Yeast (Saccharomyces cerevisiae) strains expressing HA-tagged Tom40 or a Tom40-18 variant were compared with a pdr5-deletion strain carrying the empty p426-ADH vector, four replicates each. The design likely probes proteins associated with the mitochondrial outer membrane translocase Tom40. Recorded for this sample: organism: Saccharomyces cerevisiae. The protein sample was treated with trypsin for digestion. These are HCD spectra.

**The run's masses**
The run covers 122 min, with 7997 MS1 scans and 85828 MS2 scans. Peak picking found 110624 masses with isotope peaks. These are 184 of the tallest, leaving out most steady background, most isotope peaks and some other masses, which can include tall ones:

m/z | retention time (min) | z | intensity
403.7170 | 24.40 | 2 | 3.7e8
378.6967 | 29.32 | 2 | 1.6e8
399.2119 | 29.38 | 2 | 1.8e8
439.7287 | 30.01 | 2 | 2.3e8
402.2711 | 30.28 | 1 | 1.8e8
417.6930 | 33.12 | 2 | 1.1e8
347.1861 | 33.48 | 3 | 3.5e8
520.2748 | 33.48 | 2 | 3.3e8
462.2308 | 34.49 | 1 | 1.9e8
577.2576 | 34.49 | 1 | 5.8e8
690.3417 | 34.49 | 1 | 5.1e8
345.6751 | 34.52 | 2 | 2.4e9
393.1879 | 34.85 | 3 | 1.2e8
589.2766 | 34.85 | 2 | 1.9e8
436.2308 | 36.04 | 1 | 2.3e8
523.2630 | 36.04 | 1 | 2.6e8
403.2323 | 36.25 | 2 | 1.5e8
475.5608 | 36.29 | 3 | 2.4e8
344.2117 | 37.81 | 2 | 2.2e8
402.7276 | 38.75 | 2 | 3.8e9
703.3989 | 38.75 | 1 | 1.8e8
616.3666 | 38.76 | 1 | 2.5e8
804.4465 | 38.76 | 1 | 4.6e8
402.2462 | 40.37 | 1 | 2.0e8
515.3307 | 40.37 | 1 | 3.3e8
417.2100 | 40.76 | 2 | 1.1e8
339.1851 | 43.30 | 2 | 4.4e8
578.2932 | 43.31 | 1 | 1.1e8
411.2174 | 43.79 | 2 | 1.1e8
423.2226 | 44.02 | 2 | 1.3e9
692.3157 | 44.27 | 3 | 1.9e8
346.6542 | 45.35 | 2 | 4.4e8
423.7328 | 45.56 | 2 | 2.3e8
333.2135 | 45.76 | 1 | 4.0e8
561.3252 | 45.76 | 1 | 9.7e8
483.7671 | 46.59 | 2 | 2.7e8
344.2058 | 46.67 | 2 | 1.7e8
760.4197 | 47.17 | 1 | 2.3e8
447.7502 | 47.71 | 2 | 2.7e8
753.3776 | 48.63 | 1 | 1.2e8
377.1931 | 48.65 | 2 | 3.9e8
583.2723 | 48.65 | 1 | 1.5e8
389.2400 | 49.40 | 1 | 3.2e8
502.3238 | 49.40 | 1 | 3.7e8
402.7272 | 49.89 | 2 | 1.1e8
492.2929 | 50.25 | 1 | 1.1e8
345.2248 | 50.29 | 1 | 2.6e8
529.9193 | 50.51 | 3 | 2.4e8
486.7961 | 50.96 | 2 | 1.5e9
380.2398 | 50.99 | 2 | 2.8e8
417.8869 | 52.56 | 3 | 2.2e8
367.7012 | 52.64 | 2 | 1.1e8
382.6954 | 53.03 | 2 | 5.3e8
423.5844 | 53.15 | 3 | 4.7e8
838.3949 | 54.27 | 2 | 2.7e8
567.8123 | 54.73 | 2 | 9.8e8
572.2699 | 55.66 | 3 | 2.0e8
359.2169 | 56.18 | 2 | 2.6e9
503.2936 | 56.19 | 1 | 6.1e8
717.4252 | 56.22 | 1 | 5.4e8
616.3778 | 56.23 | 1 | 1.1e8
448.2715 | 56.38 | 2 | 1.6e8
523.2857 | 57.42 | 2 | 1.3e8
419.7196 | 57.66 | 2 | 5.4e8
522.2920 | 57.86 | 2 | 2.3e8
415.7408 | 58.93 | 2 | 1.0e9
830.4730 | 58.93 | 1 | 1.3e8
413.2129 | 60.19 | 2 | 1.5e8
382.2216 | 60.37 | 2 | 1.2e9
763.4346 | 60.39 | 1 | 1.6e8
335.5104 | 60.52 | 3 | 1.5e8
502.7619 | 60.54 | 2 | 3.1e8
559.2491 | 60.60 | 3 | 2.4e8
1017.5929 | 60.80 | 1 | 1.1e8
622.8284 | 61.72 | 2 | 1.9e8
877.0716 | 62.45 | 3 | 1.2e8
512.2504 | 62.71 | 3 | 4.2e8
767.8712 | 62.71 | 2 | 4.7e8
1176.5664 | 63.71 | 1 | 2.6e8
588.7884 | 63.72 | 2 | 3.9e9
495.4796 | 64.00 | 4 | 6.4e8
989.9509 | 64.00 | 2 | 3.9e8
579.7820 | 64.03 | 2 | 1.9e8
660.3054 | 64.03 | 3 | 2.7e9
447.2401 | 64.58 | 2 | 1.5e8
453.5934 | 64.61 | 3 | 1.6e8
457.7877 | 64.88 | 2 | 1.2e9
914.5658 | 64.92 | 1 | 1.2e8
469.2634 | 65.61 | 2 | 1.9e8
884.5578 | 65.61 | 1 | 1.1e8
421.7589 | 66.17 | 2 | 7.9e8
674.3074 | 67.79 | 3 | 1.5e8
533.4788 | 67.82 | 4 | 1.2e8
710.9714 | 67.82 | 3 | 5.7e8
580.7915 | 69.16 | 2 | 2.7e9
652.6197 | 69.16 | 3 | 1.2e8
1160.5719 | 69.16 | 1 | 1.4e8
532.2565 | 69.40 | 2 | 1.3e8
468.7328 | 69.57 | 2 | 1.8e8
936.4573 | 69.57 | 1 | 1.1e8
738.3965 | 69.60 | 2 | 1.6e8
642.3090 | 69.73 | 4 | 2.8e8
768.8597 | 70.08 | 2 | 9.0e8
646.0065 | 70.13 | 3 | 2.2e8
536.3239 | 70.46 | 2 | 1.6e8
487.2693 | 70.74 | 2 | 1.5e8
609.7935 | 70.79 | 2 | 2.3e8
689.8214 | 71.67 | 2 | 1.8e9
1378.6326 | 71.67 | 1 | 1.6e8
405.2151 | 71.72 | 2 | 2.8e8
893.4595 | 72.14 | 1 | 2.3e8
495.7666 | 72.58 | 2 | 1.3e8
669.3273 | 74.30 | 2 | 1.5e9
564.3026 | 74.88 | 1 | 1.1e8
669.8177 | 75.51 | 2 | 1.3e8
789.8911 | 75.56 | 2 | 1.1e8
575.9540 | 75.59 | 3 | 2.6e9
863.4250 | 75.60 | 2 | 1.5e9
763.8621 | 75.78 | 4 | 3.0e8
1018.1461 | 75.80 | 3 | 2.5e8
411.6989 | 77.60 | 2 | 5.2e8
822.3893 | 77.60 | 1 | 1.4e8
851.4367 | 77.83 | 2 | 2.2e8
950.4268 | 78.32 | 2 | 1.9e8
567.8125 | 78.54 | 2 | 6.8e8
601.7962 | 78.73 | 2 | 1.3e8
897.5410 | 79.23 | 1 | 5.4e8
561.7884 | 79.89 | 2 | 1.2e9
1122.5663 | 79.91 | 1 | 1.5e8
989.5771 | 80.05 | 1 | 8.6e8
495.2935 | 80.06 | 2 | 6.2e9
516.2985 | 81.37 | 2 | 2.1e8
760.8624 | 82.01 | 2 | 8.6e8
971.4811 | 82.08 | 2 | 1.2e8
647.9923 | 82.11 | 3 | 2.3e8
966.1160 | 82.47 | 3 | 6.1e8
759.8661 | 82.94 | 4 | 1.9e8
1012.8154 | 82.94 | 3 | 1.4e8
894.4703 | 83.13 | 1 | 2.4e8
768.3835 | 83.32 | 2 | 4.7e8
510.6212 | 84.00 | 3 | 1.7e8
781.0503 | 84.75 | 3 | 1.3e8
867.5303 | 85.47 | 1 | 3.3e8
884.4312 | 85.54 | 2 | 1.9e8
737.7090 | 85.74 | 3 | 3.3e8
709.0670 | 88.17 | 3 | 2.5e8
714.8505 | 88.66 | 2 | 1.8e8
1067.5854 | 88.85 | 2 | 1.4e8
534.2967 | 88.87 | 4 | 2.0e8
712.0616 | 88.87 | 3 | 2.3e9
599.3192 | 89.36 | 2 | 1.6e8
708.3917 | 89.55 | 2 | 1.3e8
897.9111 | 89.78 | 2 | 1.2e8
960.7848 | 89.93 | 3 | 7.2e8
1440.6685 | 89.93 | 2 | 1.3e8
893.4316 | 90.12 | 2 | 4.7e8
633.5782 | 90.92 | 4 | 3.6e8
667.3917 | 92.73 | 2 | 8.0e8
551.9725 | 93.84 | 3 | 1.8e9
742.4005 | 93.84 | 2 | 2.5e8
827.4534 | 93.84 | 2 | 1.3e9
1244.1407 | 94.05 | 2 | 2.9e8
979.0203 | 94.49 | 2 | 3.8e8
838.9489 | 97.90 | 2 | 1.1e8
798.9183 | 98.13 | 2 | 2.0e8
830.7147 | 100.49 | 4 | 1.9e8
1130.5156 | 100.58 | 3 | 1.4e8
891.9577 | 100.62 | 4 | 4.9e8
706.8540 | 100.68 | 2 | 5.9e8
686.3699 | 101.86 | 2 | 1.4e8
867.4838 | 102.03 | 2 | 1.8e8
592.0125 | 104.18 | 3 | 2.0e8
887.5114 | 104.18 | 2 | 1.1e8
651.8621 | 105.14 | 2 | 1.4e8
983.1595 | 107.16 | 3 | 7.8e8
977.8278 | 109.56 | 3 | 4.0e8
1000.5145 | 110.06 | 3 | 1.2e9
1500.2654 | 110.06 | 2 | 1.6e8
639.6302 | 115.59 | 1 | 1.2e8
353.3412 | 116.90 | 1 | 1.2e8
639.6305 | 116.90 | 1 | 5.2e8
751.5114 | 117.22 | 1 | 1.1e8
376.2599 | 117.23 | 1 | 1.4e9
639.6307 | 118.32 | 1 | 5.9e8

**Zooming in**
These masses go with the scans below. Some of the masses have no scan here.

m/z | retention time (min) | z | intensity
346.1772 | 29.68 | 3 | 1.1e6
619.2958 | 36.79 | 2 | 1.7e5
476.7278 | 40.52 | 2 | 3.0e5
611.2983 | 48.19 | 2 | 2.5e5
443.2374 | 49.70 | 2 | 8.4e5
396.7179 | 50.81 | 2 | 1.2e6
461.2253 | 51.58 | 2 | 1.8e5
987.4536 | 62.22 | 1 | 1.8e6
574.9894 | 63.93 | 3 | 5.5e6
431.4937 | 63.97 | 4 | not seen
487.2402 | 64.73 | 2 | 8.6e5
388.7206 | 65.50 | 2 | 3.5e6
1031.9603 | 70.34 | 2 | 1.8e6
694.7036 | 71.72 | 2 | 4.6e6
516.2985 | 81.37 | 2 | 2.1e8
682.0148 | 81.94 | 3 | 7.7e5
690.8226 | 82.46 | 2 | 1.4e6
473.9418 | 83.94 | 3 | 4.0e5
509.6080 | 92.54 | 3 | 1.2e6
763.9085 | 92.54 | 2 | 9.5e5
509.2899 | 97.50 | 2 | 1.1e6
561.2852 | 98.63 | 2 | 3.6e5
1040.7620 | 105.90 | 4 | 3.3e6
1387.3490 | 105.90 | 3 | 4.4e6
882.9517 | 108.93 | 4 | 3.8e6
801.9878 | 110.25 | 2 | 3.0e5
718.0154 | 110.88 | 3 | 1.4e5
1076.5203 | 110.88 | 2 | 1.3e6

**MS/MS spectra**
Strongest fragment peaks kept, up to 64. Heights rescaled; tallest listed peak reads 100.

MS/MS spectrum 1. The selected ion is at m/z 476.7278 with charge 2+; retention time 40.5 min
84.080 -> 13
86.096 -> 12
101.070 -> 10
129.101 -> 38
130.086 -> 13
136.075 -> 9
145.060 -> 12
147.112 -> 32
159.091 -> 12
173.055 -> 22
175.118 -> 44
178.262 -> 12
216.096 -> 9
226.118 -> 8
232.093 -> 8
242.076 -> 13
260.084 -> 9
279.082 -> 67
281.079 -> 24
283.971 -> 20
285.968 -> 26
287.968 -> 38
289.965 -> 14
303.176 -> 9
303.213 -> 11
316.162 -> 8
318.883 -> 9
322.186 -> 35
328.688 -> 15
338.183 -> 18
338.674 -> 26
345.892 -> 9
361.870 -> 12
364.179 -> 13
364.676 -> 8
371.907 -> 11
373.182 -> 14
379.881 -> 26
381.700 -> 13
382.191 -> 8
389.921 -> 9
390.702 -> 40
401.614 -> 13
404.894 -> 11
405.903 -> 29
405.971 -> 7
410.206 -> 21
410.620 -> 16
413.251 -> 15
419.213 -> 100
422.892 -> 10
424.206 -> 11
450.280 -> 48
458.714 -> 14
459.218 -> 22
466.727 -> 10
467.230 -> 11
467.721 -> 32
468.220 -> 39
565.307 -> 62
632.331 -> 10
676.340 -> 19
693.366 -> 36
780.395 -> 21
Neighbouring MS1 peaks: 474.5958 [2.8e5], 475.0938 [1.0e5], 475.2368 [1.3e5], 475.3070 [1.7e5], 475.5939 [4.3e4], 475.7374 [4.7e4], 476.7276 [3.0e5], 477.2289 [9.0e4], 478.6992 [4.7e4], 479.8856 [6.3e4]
Peak assignments:
ion	m/z
y1 +R	175.118
y2 +F	322.186
y3 +K	450.280
y4 +D	565.307
y5 +Q	693.366
y6 +S	780.395
y6²⁺	390.702
y7²⁺ +G	419.213
b2 +DG	173.055
b3 +S	260.084
y5-NH3	676.340
y5-H2O²⁺	338.183
y5-NH3²⁺	338.674
y6-H2O²⁺	381.700
y6-NH3²⁺	382.191
y7-H2O²⁺	410.206
b3-H2O	242.076
a2	145.060
a3	232.093
precursor-H2O²⁺	467.721
SQ internal	216.096
SQDK internal	459.218
immonium K-NH3	84.080
immonium Q	101.070
Sequence: DGSQDKFR, probability 99%

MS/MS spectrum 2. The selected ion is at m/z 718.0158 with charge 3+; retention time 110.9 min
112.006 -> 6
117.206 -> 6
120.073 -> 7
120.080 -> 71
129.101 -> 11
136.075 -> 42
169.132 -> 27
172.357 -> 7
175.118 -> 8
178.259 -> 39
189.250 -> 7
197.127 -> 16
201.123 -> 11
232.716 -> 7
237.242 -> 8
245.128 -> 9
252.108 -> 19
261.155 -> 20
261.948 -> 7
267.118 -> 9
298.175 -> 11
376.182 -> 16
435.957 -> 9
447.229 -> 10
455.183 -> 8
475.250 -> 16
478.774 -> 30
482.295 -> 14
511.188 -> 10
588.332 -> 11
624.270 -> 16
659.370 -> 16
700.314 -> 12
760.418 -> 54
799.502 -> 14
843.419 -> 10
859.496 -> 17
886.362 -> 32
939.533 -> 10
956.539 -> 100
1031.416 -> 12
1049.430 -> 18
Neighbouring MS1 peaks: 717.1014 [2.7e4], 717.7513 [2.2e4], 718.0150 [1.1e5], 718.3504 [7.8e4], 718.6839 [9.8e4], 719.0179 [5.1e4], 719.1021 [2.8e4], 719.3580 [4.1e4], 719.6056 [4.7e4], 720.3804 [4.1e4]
Peak assignments:
ion	m/z
y2 +NK	261.155
y3 +D	376.182
y4 +V	475.250
y5 +L	588.332
y6 +A	659.370
y7 +T	760.418
y9 +PV	956.539
y9²⁺	478.774
b4	511.188
b5 +L	624.270
b7 +FD	886.362
b8 +Y	1049.430
y1-H2O	129.101
b8-H2O	1031.416
a2	267.118
PV-CO internal	169.132
PV internal	197.127
VT internal	201.123
FP internal	245.128
PVT internal	298.175
PVTAL internal	482.295
immonium F	120.080
immonium Y	136.075
Sequence: M[Oxidation]FTDLFDYFPVTALVDNK, probability 99%

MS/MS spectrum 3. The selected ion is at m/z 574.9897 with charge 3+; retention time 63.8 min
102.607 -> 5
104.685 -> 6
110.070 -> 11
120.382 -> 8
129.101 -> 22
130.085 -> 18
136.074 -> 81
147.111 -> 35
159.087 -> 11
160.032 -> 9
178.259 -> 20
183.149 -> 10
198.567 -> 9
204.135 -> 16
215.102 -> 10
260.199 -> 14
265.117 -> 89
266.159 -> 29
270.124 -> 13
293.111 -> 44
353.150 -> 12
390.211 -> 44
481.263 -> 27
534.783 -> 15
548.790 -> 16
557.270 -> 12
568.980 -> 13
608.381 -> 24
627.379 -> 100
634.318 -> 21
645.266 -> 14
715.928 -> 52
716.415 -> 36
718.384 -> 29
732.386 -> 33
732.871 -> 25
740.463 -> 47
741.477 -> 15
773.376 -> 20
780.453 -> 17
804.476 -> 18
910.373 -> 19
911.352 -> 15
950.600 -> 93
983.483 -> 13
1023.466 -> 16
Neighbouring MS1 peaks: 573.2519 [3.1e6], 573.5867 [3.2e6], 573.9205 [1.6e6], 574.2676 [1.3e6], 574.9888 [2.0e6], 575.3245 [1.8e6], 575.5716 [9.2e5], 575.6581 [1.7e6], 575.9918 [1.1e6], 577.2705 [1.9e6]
Peak assignments:
ion	m/z
y1 +K	147.111
y2 +I	260.199
y7	627.379
y8 +L	740.463
y10 +PL	950.600
y12²⁺ +HK	608.381
y14²⁺ +SQ	715.928
y15²⁺ +E	780.453
b2 +YE	293.111
b5 +SQH	645.266
b8 +KPL	983.483
b9²⁺ +L	548.790
b12²⁺ +GGG	634.318
b14²⁺ +PV	732.386
y1-H2O	129.101
y1-NH3	130.085
a2	265.117
precursor-H2O³⁺	568.980
HK internal	266.159
immonium H	110.070
immonium Y	136.074
Sequence: YESQHKPLLGGGPVIK, probability 99%

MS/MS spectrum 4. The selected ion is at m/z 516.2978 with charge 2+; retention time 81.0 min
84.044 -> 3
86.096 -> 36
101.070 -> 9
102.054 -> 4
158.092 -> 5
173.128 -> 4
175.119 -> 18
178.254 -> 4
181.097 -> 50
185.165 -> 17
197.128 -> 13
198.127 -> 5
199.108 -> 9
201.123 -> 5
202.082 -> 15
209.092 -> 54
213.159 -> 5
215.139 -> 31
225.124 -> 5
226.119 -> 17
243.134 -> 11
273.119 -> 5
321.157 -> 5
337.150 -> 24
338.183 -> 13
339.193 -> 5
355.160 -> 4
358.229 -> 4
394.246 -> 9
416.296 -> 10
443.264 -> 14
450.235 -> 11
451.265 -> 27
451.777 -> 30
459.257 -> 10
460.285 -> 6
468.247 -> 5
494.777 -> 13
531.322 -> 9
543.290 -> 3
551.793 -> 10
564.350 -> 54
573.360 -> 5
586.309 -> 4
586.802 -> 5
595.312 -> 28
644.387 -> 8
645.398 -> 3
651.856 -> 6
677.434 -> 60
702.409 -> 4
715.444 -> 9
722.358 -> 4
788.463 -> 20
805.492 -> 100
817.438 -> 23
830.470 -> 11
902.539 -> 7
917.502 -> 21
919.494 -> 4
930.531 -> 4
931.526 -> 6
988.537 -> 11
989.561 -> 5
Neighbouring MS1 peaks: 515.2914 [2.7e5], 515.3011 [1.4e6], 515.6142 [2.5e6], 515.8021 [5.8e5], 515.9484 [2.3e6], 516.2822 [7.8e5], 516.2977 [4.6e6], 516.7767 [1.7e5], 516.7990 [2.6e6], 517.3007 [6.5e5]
Peak assignments:
ion	m/z
y1 +R	175.119
y2 +Y	338.183
y3 +I	451.265
y4 +L	564.350
y5 +L	677.434
y6 +Q	805.492
y7 +P	902.539
y7²⁺	451.777
b3 +[Acetyl]-SPQ	355.160
b4 +L	468.247
y1-NH3	158.092
y2-NH3	321.157
y6-NH3	788.463
y7-NH3²⁺	443.264
b2-H2O	209.092
b3-H2O	337.150
b4-H2O	450.235
a1	102.054
a2	199.108
PQ internal	226.119
immonium Q-NH3	84.044
immonium L/I	86.096
immonium Q	101.070
Sequence: [Acetyl]-SPQLLIYR, probability 75% or [Acetyl]-SPQILIYR, probability 10%
Leucine and isoleucine cannot be told apart here.

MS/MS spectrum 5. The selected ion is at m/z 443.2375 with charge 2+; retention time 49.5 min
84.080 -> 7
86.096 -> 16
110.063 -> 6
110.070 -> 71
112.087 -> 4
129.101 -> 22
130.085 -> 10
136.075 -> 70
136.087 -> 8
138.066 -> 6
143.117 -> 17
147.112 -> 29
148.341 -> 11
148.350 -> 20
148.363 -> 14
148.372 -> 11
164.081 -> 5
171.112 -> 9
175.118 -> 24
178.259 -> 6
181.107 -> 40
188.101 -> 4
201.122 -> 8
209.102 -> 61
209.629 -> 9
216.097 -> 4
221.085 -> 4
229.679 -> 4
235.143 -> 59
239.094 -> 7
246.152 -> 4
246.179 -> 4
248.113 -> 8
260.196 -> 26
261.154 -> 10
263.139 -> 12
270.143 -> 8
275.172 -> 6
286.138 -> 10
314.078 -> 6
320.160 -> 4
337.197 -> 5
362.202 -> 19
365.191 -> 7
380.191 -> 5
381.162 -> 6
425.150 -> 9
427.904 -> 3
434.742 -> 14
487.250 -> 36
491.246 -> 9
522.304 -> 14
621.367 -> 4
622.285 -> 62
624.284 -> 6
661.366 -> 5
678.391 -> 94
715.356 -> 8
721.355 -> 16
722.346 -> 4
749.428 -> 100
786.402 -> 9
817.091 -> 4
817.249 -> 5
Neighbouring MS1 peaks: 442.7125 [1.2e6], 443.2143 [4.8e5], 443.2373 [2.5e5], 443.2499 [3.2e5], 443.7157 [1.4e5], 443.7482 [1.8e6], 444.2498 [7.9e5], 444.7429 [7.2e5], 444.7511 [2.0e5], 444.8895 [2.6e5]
Peak assignments:
ion	m/z
y1 +K	147.112
y2 +N	261.154
y4 +PE	487.250
y6 +DI	715.356
y7 +A	786.402
b2 +VA	171.112
b3 +D	286.138
y1-H2O	129.101
y1-NH3	130.085
b7-H2O	721.355
a2	143.117
immonium K-NH3	84.080
immonium L/I	86.096
Sequence: VADIPENK, probability 99%
Likely interfering peptide: YVMESGAK (2+, m/z 442.71): b2 263.139, y3 275.172, y4 362.202, y5 491.246, y6 622.285

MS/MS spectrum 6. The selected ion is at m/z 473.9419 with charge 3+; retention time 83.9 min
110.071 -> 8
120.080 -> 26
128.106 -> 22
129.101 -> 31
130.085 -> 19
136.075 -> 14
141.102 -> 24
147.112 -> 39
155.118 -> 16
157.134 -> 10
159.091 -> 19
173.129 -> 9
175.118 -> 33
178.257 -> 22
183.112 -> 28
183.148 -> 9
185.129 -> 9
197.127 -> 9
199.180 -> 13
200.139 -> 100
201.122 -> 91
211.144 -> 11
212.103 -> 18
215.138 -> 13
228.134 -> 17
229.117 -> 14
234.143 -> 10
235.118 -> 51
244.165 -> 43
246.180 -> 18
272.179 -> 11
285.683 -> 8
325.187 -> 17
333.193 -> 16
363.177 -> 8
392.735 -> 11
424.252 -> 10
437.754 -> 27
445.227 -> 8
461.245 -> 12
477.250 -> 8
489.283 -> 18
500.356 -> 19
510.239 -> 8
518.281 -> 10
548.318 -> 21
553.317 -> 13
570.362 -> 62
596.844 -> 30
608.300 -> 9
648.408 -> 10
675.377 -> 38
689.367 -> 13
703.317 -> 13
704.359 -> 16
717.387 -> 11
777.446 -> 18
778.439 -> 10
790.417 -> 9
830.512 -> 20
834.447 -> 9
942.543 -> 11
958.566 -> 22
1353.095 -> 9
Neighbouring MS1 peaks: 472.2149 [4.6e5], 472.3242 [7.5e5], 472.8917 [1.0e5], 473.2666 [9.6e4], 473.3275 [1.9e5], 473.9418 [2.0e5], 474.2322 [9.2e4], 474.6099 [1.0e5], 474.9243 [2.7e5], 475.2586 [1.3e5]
Peak assignments:
ion	m/z
y1 +K	147.112
y2 +V	246.180
y5 +PNI	570.362
y5²⁺	285.683
y7 +FL	830.512
y8 +Q	958.566
y9²⁺ +H	548.318
y10²⁺ +P	596.844
b2 +NI	228.134
b3 +P	325.187
y1-H2O	129.101
y1-NH3	130.085
a2	200.139
PHQ internal	363.177
PNIV internal	424.252
immonium H	110.071
immonium F	120.080
Sequence: NIPHQFLPNIVK, probability 99%

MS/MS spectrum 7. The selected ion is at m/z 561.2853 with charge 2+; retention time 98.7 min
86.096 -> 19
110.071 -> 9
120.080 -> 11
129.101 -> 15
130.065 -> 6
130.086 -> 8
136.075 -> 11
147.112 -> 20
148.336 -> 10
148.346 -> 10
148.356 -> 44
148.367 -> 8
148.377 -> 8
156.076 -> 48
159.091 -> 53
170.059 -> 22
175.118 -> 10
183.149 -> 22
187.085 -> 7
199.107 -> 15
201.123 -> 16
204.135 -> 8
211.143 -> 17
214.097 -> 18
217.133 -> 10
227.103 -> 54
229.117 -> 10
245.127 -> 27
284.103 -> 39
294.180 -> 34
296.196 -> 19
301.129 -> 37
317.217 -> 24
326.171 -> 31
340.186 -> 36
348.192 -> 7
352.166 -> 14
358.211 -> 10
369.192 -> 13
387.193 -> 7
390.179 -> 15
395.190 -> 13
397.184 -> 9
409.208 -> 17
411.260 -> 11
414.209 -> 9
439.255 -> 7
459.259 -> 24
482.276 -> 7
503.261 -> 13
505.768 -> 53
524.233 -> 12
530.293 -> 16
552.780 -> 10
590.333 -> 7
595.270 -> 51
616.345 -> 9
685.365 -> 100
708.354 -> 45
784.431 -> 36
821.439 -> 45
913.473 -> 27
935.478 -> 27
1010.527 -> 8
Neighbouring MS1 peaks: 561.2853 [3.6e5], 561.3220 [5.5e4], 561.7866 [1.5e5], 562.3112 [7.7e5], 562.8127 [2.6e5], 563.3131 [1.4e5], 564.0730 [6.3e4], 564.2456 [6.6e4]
Peak assignments:
ion	m/z
y1 +K	147.112
y2 +F	294.180
y3 +D	409.208
y4 +D	524.233
y5 +A	595.270
y6 +L	708.354
y7 +L	821.439
y8 +N	935.478
b2 +WN	301.129
b3 +L	414.209
y1-H2O	129.101
y1-NH3	130.086
b2-NH3	284.103
b3-NH3	397.184
immonium L/I	86.096
immonium F	120.080
immonium W	159.091
Sequence: WNLLADDFK, probability 99%

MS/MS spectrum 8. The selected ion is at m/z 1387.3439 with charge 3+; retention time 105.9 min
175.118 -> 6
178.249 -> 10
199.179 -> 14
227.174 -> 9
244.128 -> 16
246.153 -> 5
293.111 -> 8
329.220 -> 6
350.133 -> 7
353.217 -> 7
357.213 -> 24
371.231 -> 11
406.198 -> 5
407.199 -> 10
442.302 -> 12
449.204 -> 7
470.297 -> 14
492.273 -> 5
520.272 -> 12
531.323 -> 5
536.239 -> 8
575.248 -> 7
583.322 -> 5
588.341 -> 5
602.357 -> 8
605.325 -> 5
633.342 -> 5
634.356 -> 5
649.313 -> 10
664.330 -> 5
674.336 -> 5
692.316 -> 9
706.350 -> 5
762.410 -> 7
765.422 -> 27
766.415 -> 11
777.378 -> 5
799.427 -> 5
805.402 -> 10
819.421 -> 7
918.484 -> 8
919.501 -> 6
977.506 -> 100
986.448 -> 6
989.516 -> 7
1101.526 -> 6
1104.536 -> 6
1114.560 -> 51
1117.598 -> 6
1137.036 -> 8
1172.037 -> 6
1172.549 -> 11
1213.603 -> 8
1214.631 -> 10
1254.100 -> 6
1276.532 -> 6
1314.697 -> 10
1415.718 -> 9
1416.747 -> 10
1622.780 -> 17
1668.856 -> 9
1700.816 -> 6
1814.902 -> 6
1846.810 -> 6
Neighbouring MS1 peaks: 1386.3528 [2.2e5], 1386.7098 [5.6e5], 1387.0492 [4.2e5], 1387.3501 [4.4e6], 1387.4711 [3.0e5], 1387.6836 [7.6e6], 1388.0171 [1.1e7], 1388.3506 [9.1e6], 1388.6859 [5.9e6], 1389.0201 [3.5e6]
Peak assignments:
ion	m/z
y1 +R	175.118
y2 +A	246.153
y5 +TLA	531.323
y6 +A	602.357
y7 +Y	765.422
y9 +PD	977.506
y10 +H	1114.560
y12 +TV	1314.697
y13 +T	1415.718
y21²⁺	1172.037
b2 +II	227.174
b4 +SG	371.231
b5 +V	470.297
b7 +YE	762.410
b8 +G	819.421
b9 +V	918.484
b4-H2O	353.217
a2	199.179
a5	442.302
SGV internal	244.128
YE internal	293.111
YEG internal	350.133
ISGV internal	357.213
GVYE internal	449.204
Sequence: IISGVYEGVTTIELDNLAAETC[+71.0371]AYM[+15.9949]TTVHPDYATLAAR, probability 90%

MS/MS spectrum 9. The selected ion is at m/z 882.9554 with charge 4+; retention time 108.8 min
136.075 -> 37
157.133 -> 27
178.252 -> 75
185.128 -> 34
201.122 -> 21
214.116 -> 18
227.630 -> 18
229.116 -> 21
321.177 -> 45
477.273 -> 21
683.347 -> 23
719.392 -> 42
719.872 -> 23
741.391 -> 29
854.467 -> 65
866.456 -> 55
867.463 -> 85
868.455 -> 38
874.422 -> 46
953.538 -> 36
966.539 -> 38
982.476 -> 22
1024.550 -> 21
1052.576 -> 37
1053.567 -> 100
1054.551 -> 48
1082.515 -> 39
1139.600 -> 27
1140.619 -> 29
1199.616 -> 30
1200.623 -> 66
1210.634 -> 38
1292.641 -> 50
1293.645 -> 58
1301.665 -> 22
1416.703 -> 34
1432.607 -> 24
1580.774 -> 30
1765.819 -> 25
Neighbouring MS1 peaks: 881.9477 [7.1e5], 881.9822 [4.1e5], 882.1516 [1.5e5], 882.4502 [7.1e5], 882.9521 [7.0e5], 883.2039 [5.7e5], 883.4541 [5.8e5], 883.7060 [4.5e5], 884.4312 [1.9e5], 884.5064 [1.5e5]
Peak assignments:
ion	m/z
y9	1082.515
y11 +PI	1292.641
b6	741.391
b7 +L	854.467
b8 +V	953.538
b8²⁺	477.273
b10 +AD	1139.600
b11 +A	1210.634
b13²⁺ +VE	719.872
y15-NH3²⁺	874.422
b19-NH3²⁺	1053.567
PFNNPI internal	683.347
y11 13C	1293.645
Sequence: IRDIENLVADAVEVNIPFNNPITGFC[+71.0371]AFTHK, probability 90%

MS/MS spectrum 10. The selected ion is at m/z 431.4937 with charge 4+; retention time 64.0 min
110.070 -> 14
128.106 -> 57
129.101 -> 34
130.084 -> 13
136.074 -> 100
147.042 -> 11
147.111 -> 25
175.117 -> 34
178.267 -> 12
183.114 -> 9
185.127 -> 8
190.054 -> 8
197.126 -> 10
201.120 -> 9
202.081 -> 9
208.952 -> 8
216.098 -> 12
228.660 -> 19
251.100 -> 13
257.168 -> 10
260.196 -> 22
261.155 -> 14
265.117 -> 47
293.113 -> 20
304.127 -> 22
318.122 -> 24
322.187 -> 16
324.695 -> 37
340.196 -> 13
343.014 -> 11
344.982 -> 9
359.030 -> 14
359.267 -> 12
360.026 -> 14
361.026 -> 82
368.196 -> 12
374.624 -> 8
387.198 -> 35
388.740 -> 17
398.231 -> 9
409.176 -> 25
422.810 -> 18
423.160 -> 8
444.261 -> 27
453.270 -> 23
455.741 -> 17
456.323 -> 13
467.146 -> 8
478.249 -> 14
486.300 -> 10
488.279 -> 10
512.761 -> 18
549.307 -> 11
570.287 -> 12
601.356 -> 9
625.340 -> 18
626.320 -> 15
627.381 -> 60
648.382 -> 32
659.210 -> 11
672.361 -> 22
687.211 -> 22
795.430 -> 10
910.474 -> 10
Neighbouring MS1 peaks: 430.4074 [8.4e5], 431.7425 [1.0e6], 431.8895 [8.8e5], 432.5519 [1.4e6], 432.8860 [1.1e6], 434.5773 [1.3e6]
Same neutral mass as scan 3, at another charge and at about the same time. The peaks in common include that scan's b2, y1, y2 and y7.
Peak assignments:
ion	m/z
y1 +K	147.111
y2 +I	260.196
y3 +V	359.267
y4 +P	456.323
y4²⁺	228.660
y5²⁺ +G	257.168
y7 +GG	627.381
b2 +YE	293.113
y1-H2O	129.101
y1-NH3	130.084
a2	265.117
immonium H	110.070
immonium Y	136.074
Sequence: YESQHKPLLGGGPVIK, probability 90%

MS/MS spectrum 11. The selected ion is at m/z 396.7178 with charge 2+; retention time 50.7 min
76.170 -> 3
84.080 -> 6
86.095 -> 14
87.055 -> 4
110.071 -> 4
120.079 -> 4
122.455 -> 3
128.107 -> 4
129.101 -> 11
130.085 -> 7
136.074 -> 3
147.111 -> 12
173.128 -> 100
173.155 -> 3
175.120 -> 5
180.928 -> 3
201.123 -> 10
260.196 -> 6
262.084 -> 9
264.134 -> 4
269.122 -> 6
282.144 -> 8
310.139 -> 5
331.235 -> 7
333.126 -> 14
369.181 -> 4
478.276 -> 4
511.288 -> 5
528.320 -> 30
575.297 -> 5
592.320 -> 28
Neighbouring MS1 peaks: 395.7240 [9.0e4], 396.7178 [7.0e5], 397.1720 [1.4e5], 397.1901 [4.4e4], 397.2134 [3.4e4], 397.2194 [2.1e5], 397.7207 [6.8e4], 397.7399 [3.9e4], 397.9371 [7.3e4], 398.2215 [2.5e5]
Peak assignments:
ion	m/z
y1 +K	147.111
y2 +L	260.196
y3 +A	331.235
y4 +M[Oxidation]	478.276
y5 +N	592.320
b2 +SI	201.123
y1-H2O	129.101
y1-NH3	130.085
y5-NH3	575.297
a2	173.128
NM[Oxidation] internal	262.084
NM[Oxidation]A internal	333.126
immonium K-NH3	84.080
immonium L/I	86.095
immonium N	87.055
Sequence: SINM[Oxidation]ALK, probability 99%

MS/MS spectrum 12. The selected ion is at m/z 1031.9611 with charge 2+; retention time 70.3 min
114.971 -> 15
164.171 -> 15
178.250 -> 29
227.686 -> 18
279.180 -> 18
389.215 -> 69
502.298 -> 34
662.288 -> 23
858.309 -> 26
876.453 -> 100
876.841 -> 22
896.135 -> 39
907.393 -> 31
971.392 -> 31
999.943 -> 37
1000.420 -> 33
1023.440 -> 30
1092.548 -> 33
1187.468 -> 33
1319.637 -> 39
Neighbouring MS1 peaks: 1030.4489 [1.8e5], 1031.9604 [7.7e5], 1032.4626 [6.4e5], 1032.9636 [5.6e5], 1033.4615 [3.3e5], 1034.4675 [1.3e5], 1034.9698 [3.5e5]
Peak assignments:
ion	m/z
y4	389.215
y5 +I	502.298
y8 +PYN	876.453
y10 +SE	1092.548
b7	858.309
b8 +L	971.392
b10 +SE	1187.468
b8-CH4SO	907.393
precursor-NH3²⁺	1023.440
Sequence: [Acetyl]-M[Oxidation]NTDSHNLSEPYNIGGQK, probability 90%

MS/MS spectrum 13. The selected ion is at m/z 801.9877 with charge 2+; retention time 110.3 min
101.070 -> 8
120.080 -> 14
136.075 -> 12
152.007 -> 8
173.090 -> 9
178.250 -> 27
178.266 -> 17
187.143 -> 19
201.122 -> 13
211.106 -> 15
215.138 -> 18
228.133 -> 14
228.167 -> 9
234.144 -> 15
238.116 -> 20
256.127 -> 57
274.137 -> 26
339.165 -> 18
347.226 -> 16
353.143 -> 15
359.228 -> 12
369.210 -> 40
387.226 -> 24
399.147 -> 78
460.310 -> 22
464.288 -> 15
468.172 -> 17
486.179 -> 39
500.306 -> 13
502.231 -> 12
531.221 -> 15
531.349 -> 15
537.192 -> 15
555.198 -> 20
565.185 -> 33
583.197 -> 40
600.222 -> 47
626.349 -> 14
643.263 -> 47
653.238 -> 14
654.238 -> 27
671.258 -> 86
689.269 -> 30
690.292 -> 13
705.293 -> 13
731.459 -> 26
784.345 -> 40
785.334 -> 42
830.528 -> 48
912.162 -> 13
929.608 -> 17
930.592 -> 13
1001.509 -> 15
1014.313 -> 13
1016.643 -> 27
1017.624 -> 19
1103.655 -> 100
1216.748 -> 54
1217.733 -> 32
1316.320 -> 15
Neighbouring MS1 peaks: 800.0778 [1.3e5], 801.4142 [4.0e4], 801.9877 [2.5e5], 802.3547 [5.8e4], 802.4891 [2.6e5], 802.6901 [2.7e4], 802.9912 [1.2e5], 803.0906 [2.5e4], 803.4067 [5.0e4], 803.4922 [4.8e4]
Peak assignments:
ion	m/z
y2 +SK	234.144
y3 +L	347.226
y4 +L	460.310
y5 +A	531.349
y7 +SL	731.459
y8 +V	830.528
y9 +V	929.608
y10 +S	1016.643
y11 +S	1103.655
y12 +L	1216.748
b2 +AT	173.090
b3 +T	274.137
b4 +L	387.226
b5 +L	500.306
b3-H2O	256.127
b4-H2O	369.210
a4	359.228
Sequence: ATTLLSSVVSLALLSK, probability 99%

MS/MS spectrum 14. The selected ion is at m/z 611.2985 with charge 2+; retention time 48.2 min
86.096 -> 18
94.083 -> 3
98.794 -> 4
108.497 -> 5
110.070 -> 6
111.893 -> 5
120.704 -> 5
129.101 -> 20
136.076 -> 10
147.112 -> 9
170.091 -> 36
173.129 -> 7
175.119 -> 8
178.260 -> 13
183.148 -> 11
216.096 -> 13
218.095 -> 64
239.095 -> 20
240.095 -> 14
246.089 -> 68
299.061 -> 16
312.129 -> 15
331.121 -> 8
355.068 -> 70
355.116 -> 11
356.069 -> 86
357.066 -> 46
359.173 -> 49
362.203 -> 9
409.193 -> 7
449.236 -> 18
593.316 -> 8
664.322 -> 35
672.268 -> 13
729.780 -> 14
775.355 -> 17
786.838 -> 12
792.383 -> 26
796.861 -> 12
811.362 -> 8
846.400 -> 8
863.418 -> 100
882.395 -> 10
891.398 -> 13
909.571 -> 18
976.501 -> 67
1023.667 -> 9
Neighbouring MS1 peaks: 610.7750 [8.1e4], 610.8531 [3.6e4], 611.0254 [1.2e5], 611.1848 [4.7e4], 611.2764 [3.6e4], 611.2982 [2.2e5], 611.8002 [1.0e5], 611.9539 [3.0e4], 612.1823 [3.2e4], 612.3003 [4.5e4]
Peak assignments:
ion	m/z
y1 +K	147.112
y4 +GTG	362.203
y5 +S	449.236
y7 +SQ	664.322
y8 +Q	792.383
y9 +A	863.418
y10 +I	976.501
b2 +NM	246.089
b3 +I	359.173
y1-H2O	129.101
y8-NH3	775.355
y9-NH3	846.400
a2	218.095
QS internal	216.096
immonium L/I	86.096
Sequence: NMIAQSQSGTGK, probability 99%

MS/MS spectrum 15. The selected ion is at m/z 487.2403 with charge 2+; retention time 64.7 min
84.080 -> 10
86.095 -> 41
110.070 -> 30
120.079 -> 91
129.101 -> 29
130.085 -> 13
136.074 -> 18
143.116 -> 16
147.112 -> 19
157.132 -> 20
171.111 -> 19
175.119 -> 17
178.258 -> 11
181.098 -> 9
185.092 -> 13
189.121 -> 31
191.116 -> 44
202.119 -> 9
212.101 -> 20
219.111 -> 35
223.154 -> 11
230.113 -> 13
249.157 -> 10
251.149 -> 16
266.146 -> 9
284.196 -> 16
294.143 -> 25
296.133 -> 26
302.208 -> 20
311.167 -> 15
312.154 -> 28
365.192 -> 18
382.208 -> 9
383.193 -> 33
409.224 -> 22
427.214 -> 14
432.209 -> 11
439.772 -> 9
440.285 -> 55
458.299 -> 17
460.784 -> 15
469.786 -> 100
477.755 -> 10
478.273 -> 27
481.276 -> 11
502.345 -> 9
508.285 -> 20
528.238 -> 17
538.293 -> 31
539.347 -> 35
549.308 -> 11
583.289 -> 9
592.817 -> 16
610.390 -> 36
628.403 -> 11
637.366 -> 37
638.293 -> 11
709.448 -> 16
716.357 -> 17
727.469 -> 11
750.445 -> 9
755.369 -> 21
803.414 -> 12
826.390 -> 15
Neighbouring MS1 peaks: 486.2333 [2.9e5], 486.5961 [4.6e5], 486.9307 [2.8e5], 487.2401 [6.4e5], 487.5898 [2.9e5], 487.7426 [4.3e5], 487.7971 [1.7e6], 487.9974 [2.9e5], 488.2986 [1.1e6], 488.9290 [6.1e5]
Peak assignments:
ion	m/z
y5	528.238
y7 +VQ	755.369
y8 +A	826.390
b2 +FA	219.111
b5 +VQH	583.289
y6-H2O	638.293
a2	191.116
VQH internal	365.192
VQHI internal	478.273
immonium L/I	86.095
immonium H	110.070
immonium F	120.079
Sequence: FAVQHISGD, probability 55%

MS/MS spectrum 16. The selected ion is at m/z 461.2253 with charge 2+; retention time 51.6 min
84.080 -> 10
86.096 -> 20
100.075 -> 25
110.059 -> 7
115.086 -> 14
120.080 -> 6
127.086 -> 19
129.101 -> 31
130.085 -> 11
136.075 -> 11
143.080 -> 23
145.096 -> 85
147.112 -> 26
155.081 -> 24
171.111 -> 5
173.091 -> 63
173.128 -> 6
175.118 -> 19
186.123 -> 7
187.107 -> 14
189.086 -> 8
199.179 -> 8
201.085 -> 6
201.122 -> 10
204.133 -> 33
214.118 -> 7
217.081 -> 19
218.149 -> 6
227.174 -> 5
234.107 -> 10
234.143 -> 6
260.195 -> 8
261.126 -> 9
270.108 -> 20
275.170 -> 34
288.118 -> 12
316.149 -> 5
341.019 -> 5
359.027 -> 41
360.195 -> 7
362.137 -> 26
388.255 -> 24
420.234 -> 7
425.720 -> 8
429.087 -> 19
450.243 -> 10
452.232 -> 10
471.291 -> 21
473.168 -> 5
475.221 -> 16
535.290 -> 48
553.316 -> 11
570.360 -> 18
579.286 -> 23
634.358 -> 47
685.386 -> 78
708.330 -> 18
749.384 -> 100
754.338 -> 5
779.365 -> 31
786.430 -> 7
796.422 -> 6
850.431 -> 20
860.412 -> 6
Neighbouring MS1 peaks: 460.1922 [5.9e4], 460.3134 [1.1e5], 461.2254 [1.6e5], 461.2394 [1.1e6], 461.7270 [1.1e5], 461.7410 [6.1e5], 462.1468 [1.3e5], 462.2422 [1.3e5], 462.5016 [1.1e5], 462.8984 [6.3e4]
Peak assignments:
ion	m/z
y1 +R	175.118
y3 +FQ	450.243
y4 +E	579.286
y5 +E	708.330
y6 +A	779.365
b2 +AA	143.080
b3 +A	214.118
a2	115.086
a3	186.123
immonium F	120.080
Sequence: AAAEEFQR, probability 90%
Likely interfering peptide: ATDVM[Oxidation]LAGK (2+, m/z 461.24): y1 147.112, b2 173.091, y2 204.133, y3 275.170, b3 288.118, y4 388.255, y5 535.290, y6 634.358, y7 749.384, y8 850.431

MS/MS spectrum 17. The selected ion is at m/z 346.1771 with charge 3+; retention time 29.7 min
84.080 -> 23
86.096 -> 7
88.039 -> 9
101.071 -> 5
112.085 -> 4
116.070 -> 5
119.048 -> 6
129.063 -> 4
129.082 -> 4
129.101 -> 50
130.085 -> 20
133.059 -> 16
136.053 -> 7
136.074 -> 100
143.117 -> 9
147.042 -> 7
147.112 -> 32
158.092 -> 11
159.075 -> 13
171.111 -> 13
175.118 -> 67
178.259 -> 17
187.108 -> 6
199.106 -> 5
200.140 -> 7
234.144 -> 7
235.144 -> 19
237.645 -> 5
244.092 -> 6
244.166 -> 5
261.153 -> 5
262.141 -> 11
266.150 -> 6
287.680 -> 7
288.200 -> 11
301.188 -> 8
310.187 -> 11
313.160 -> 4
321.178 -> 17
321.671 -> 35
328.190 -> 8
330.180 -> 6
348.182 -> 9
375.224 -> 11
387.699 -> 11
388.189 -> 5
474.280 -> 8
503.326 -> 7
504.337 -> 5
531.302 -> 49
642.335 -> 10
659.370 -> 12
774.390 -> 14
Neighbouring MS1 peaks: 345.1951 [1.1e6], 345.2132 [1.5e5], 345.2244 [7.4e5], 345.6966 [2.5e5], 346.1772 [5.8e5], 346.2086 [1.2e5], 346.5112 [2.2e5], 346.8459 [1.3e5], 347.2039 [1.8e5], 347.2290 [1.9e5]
Peak assignments:
ion	m/z
y1 +R	175.118
y4 +GNK	474.280
y4²⁺	237.645
y5 +G	531.302
y5²⁺	266.150
y6 +Q	659.370
y6²⁺	330.180
y7 +D	774.390
y7²⁺	387.699
y1-NH3	158.092
y6-NH3	642.335
y6-NH3²⁺	321.671
a2	235.144
DQ internal	244.092
immonium D	88.039
immonium Q	101.071
immonium Y	136.074
Sequence: YVDQGGNKR, probability 99%

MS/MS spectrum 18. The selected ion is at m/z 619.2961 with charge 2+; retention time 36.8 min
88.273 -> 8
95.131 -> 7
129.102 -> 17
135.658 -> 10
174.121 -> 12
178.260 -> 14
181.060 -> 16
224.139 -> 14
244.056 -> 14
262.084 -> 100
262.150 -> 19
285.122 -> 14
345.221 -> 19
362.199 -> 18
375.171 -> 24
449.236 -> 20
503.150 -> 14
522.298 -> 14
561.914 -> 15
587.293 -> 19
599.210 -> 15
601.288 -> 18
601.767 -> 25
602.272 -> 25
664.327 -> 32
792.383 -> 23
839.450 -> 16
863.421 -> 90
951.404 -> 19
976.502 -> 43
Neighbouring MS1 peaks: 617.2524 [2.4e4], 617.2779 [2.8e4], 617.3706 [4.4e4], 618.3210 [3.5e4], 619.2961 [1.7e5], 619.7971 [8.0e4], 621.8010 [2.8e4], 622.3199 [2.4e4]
Relative to scan 14, the neutral mass is about 16.00 Da heavier. The peaks in common include scan 14's y4, y5, y7, y8, y9 and y10. Shifted by that mass: scan 14's b2 to 262.084, b3 to 375.171.
Peak assignments:
ion	m/z
y4	362.199
y5 +S	449.236
y7 +SQ	664.327
y8 +Q	792.383
y9 +A	863.421
y10 +I	976.502
b2 +NM[Oxidation]	262.084
b3 +I	375.171
y1-H2O	129.102
precursor-CH4SO²⁺	587.293
Sequence: NM[Oxidation]IAQSQSGTGK, probability 99%

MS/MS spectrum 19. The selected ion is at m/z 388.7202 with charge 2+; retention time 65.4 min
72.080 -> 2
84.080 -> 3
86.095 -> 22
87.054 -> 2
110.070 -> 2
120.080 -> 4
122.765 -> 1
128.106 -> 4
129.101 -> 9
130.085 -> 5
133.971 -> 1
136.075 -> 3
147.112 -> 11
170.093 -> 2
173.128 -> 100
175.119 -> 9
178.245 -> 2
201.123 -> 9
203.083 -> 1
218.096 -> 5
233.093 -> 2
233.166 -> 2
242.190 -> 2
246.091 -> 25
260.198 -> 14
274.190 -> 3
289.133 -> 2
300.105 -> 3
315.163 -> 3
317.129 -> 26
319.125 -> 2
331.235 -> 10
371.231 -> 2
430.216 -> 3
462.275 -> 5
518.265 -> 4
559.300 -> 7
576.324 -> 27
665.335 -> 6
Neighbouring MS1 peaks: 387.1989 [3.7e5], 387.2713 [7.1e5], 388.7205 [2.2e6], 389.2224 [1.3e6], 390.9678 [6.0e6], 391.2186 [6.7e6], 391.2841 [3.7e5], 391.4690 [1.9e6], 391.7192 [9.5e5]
Relative to scan 11, this peptide measures about 16.00 Da lighter. Shared peaks include that scan's b2, y1, y2 and y3. Shifted by that mass: that scan's y4 to 462.275, y5 to 576.324.
Peak assignments:
ion	m/z
y1 +K	147.112
y2 +L	260.198
y3 +A	331.235
y4 +M	462.275
y5 +N	576.324
b2 +SI	201.123
b3 +N	315.163
y1-H2O	129.101
y1-NH3	130.085
y5-NH3	559.300
a2	173.128
MA internal	203.083
NM-CO internal	218.096
NM internal	246.091
NMA internal	317.129
immonium K-NH3	84.080
immonium L/I	86.095
immonium N	87.054
Sequence: SINMALK, probability 98%

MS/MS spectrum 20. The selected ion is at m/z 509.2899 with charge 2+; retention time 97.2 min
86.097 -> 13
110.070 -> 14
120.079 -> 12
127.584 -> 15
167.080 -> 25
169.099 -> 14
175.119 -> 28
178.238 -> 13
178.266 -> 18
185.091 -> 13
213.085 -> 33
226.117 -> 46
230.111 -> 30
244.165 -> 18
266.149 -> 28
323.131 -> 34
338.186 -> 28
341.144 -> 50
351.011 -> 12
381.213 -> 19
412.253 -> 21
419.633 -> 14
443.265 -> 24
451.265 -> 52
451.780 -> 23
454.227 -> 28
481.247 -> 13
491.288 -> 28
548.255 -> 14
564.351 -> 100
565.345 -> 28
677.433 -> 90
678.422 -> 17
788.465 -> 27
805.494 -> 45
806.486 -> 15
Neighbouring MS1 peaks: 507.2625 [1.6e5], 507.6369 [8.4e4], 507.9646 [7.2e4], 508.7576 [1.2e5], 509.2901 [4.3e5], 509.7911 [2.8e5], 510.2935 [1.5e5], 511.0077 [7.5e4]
Peak assignments:
ion	m/z
y1 +R	175.119
y2 +Y	338.186
y3 +I	451.265
y4 +L	564.351
y5 +L	677.433
y6 +Q	805.494
y7²⁺ +P	451.780
b2 +[Formyl]-SP	213.085
b3 +Q	341.144
b4 +L	454.227
y6-NH3	788.465
y7-NH3²⁺	443.265
b3-H2O	323.131
a2	185.091
PQ internal	226.117
immonium L/I	86.097
Sequence: [Formyl]-SPQLLIYR, probability 75% or [Formyl]-SPQILIYR, probability 10%
Leucine and isoleucine cannot be told apart here.

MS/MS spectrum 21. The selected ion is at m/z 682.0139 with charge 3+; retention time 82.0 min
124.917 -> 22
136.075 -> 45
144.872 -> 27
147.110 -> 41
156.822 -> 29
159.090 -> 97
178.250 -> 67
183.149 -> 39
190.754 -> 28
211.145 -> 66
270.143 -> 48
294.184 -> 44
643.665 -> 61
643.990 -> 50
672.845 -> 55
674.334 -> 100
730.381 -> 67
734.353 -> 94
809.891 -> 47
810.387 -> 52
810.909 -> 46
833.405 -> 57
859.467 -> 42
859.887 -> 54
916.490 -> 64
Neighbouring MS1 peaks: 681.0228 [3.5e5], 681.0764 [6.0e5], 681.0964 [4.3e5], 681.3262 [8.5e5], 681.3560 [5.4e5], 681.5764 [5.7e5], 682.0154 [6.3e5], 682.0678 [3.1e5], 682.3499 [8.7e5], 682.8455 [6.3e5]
Peak assignments: no ion series assigned
Sequence: none found

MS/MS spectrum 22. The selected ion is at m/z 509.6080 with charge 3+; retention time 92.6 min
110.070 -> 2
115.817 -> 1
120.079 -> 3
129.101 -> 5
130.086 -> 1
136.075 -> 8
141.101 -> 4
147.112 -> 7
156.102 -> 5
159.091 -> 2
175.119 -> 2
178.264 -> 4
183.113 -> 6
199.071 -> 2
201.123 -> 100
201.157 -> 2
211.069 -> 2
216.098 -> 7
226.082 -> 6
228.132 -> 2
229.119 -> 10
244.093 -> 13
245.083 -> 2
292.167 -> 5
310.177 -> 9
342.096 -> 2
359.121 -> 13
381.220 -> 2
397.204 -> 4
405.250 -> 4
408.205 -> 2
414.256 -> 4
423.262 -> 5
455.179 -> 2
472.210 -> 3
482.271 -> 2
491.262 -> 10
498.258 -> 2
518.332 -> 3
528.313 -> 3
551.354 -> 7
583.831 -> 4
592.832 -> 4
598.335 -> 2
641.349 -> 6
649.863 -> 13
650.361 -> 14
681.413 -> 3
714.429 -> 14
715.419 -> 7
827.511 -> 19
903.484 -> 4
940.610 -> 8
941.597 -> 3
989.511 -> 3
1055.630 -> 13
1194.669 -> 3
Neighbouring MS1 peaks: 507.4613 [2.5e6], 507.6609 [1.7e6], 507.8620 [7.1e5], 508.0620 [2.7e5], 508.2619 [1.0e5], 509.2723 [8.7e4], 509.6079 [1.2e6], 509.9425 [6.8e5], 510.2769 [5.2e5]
Peak assignments:
ion	m/z
y1 +K	147.112
y2 +Y	310.177
y3 +I	423.262
y4 +K	551.354
y5 +Y	714.429
y6 +L	827.511
y6²⁺	414.256
y8 +DI	1055.630
y8²⁺	528.313
y9²⁺ +E	592.832
y10²⁺ +N	649.863
b2 +DI	229.119
b4 +NE	472.210
y1-NH3	130.086
y2-H2O	292.167
y3-H2O	405.250
y9-H2O²⁺	583.831
y10-NH3²⁺	641.349
b4-NH3	455.179
a2	201.123
NE-CO internal	216.098
NE-H2O internal	226.082
NE internal	244.093
NED internal	359.121
ILYK internal	518.332
immonium Y	136.075
y10²⁺ 13C	650.361
Sequence: DINEDILYKIYK, probability 99%

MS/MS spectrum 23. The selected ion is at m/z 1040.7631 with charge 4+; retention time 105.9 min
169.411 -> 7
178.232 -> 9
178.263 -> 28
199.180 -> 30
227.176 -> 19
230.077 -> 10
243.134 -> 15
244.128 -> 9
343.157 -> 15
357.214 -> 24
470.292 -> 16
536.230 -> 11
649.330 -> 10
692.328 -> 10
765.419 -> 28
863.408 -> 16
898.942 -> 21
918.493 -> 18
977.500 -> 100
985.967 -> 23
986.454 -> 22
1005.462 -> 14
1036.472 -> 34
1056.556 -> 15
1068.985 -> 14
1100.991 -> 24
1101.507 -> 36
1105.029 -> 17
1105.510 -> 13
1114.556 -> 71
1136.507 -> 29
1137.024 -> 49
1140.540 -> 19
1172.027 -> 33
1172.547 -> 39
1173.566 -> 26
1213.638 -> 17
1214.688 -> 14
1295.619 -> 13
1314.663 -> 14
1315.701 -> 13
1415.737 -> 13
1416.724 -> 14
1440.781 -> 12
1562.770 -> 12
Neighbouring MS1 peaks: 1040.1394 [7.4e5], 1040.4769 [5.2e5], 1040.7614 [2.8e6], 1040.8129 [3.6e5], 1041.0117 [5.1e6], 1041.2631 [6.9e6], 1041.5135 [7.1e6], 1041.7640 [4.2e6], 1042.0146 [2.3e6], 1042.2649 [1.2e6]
Same neutral mass as scan 8, in a different charge state and at about the same time. Recurring here: scan 8's b2, b5, b9, y7, y9, y10, y13 and y21²⁺.
Peak assignments:
ion	m/z
y7	765.419
y9 +PD	977.500
y10 +H	1114.556
y11 +V	1213.638
y12 +T	1314.663
y13 +T	1415.737
y14 +M[+15.9949]	1562.770
y15²⁺ +Y	863.408
y16²⁺ +A	898.942
y17²⁺ +C[+71.0371]	985.967
y18²⁺ +T	1036.472
y19²⁺ +E	1100.991
y20²⁺ +A	1136.507
y21²⁺ +A	1172.027
b2 +II	227.176
b5 +SGV	470.292
b9	918.493
y12-NH3²⁺	649.330
a2	199.180
DN internal	230.077
IE internal	243.134
SGV internal	244.128
LDN internal	343.157
ISGV internal	357.214
Sequence: IISGVYEGVTTIELDNLAAETC[+71.0371]AYM[+15.9949]TTVHPDYATLAAR, probability 90%

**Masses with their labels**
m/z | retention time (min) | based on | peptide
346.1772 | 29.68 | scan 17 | YVDQGGNKR
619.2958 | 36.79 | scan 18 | NM[Oxidation]IAQSQSGTGK
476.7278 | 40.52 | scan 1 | DGSQDKFR
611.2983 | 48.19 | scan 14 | NMIAQSQSGTGK
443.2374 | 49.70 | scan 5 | VADIPENK
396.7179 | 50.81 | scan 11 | SINM[Oxidation]ALK
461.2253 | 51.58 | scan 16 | AAAEEFQR
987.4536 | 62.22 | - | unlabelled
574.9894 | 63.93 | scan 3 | YESQHKPLLGGGPVIK
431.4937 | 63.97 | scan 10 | YESQHKPLLGGGPVIK
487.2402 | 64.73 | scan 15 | FAVQHISGD (uncertain)
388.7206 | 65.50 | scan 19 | SINMALK
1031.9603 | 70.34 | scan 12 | [Acetyl]-M[Oxidation]NTDSHNLSEPYNIGGQK
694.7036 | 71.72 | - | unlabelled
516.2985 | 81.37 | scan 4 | [Acetyl]-SPQLLIYR (I or L uncertain)
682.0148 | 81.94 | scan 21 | unlabelled
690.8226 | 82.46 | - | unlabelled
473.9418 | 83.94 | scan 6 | NIPHQFLPNIVK
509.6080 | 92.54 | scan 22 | DINEDILYKIYK
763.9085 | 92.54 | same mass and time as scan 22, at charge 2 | DINEDILYKIYK
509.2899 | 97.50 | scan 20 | [Formyl]-SPQLLIYR (I or L uncertain)
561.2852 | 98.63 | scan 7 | WNLLADDFK
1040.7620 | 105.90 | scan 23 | IISGVYEGVTTIELDNLAAETC[+71.0371]AYM[+15.9949]TTVHPDYATLAAR
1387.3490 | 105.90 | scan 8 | IISGVYEGVTTIELDNLAAETC[+71.0371]AYM[+15.9949]TTVHPDYATLAAR
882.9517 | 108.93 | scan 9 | IRDIENLVADAVEVNIPFNNPITGFC[+71.0371]AFTHK
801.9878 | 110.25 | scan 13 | ATTLLSSVVSLALLSK
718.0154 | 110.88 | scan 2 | M[Oxidation]FTDLFDYFPVTALVDNK
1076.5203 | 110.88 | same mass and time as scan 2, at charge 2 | M[Oxidation]FTDLFDYFPVTALVDNK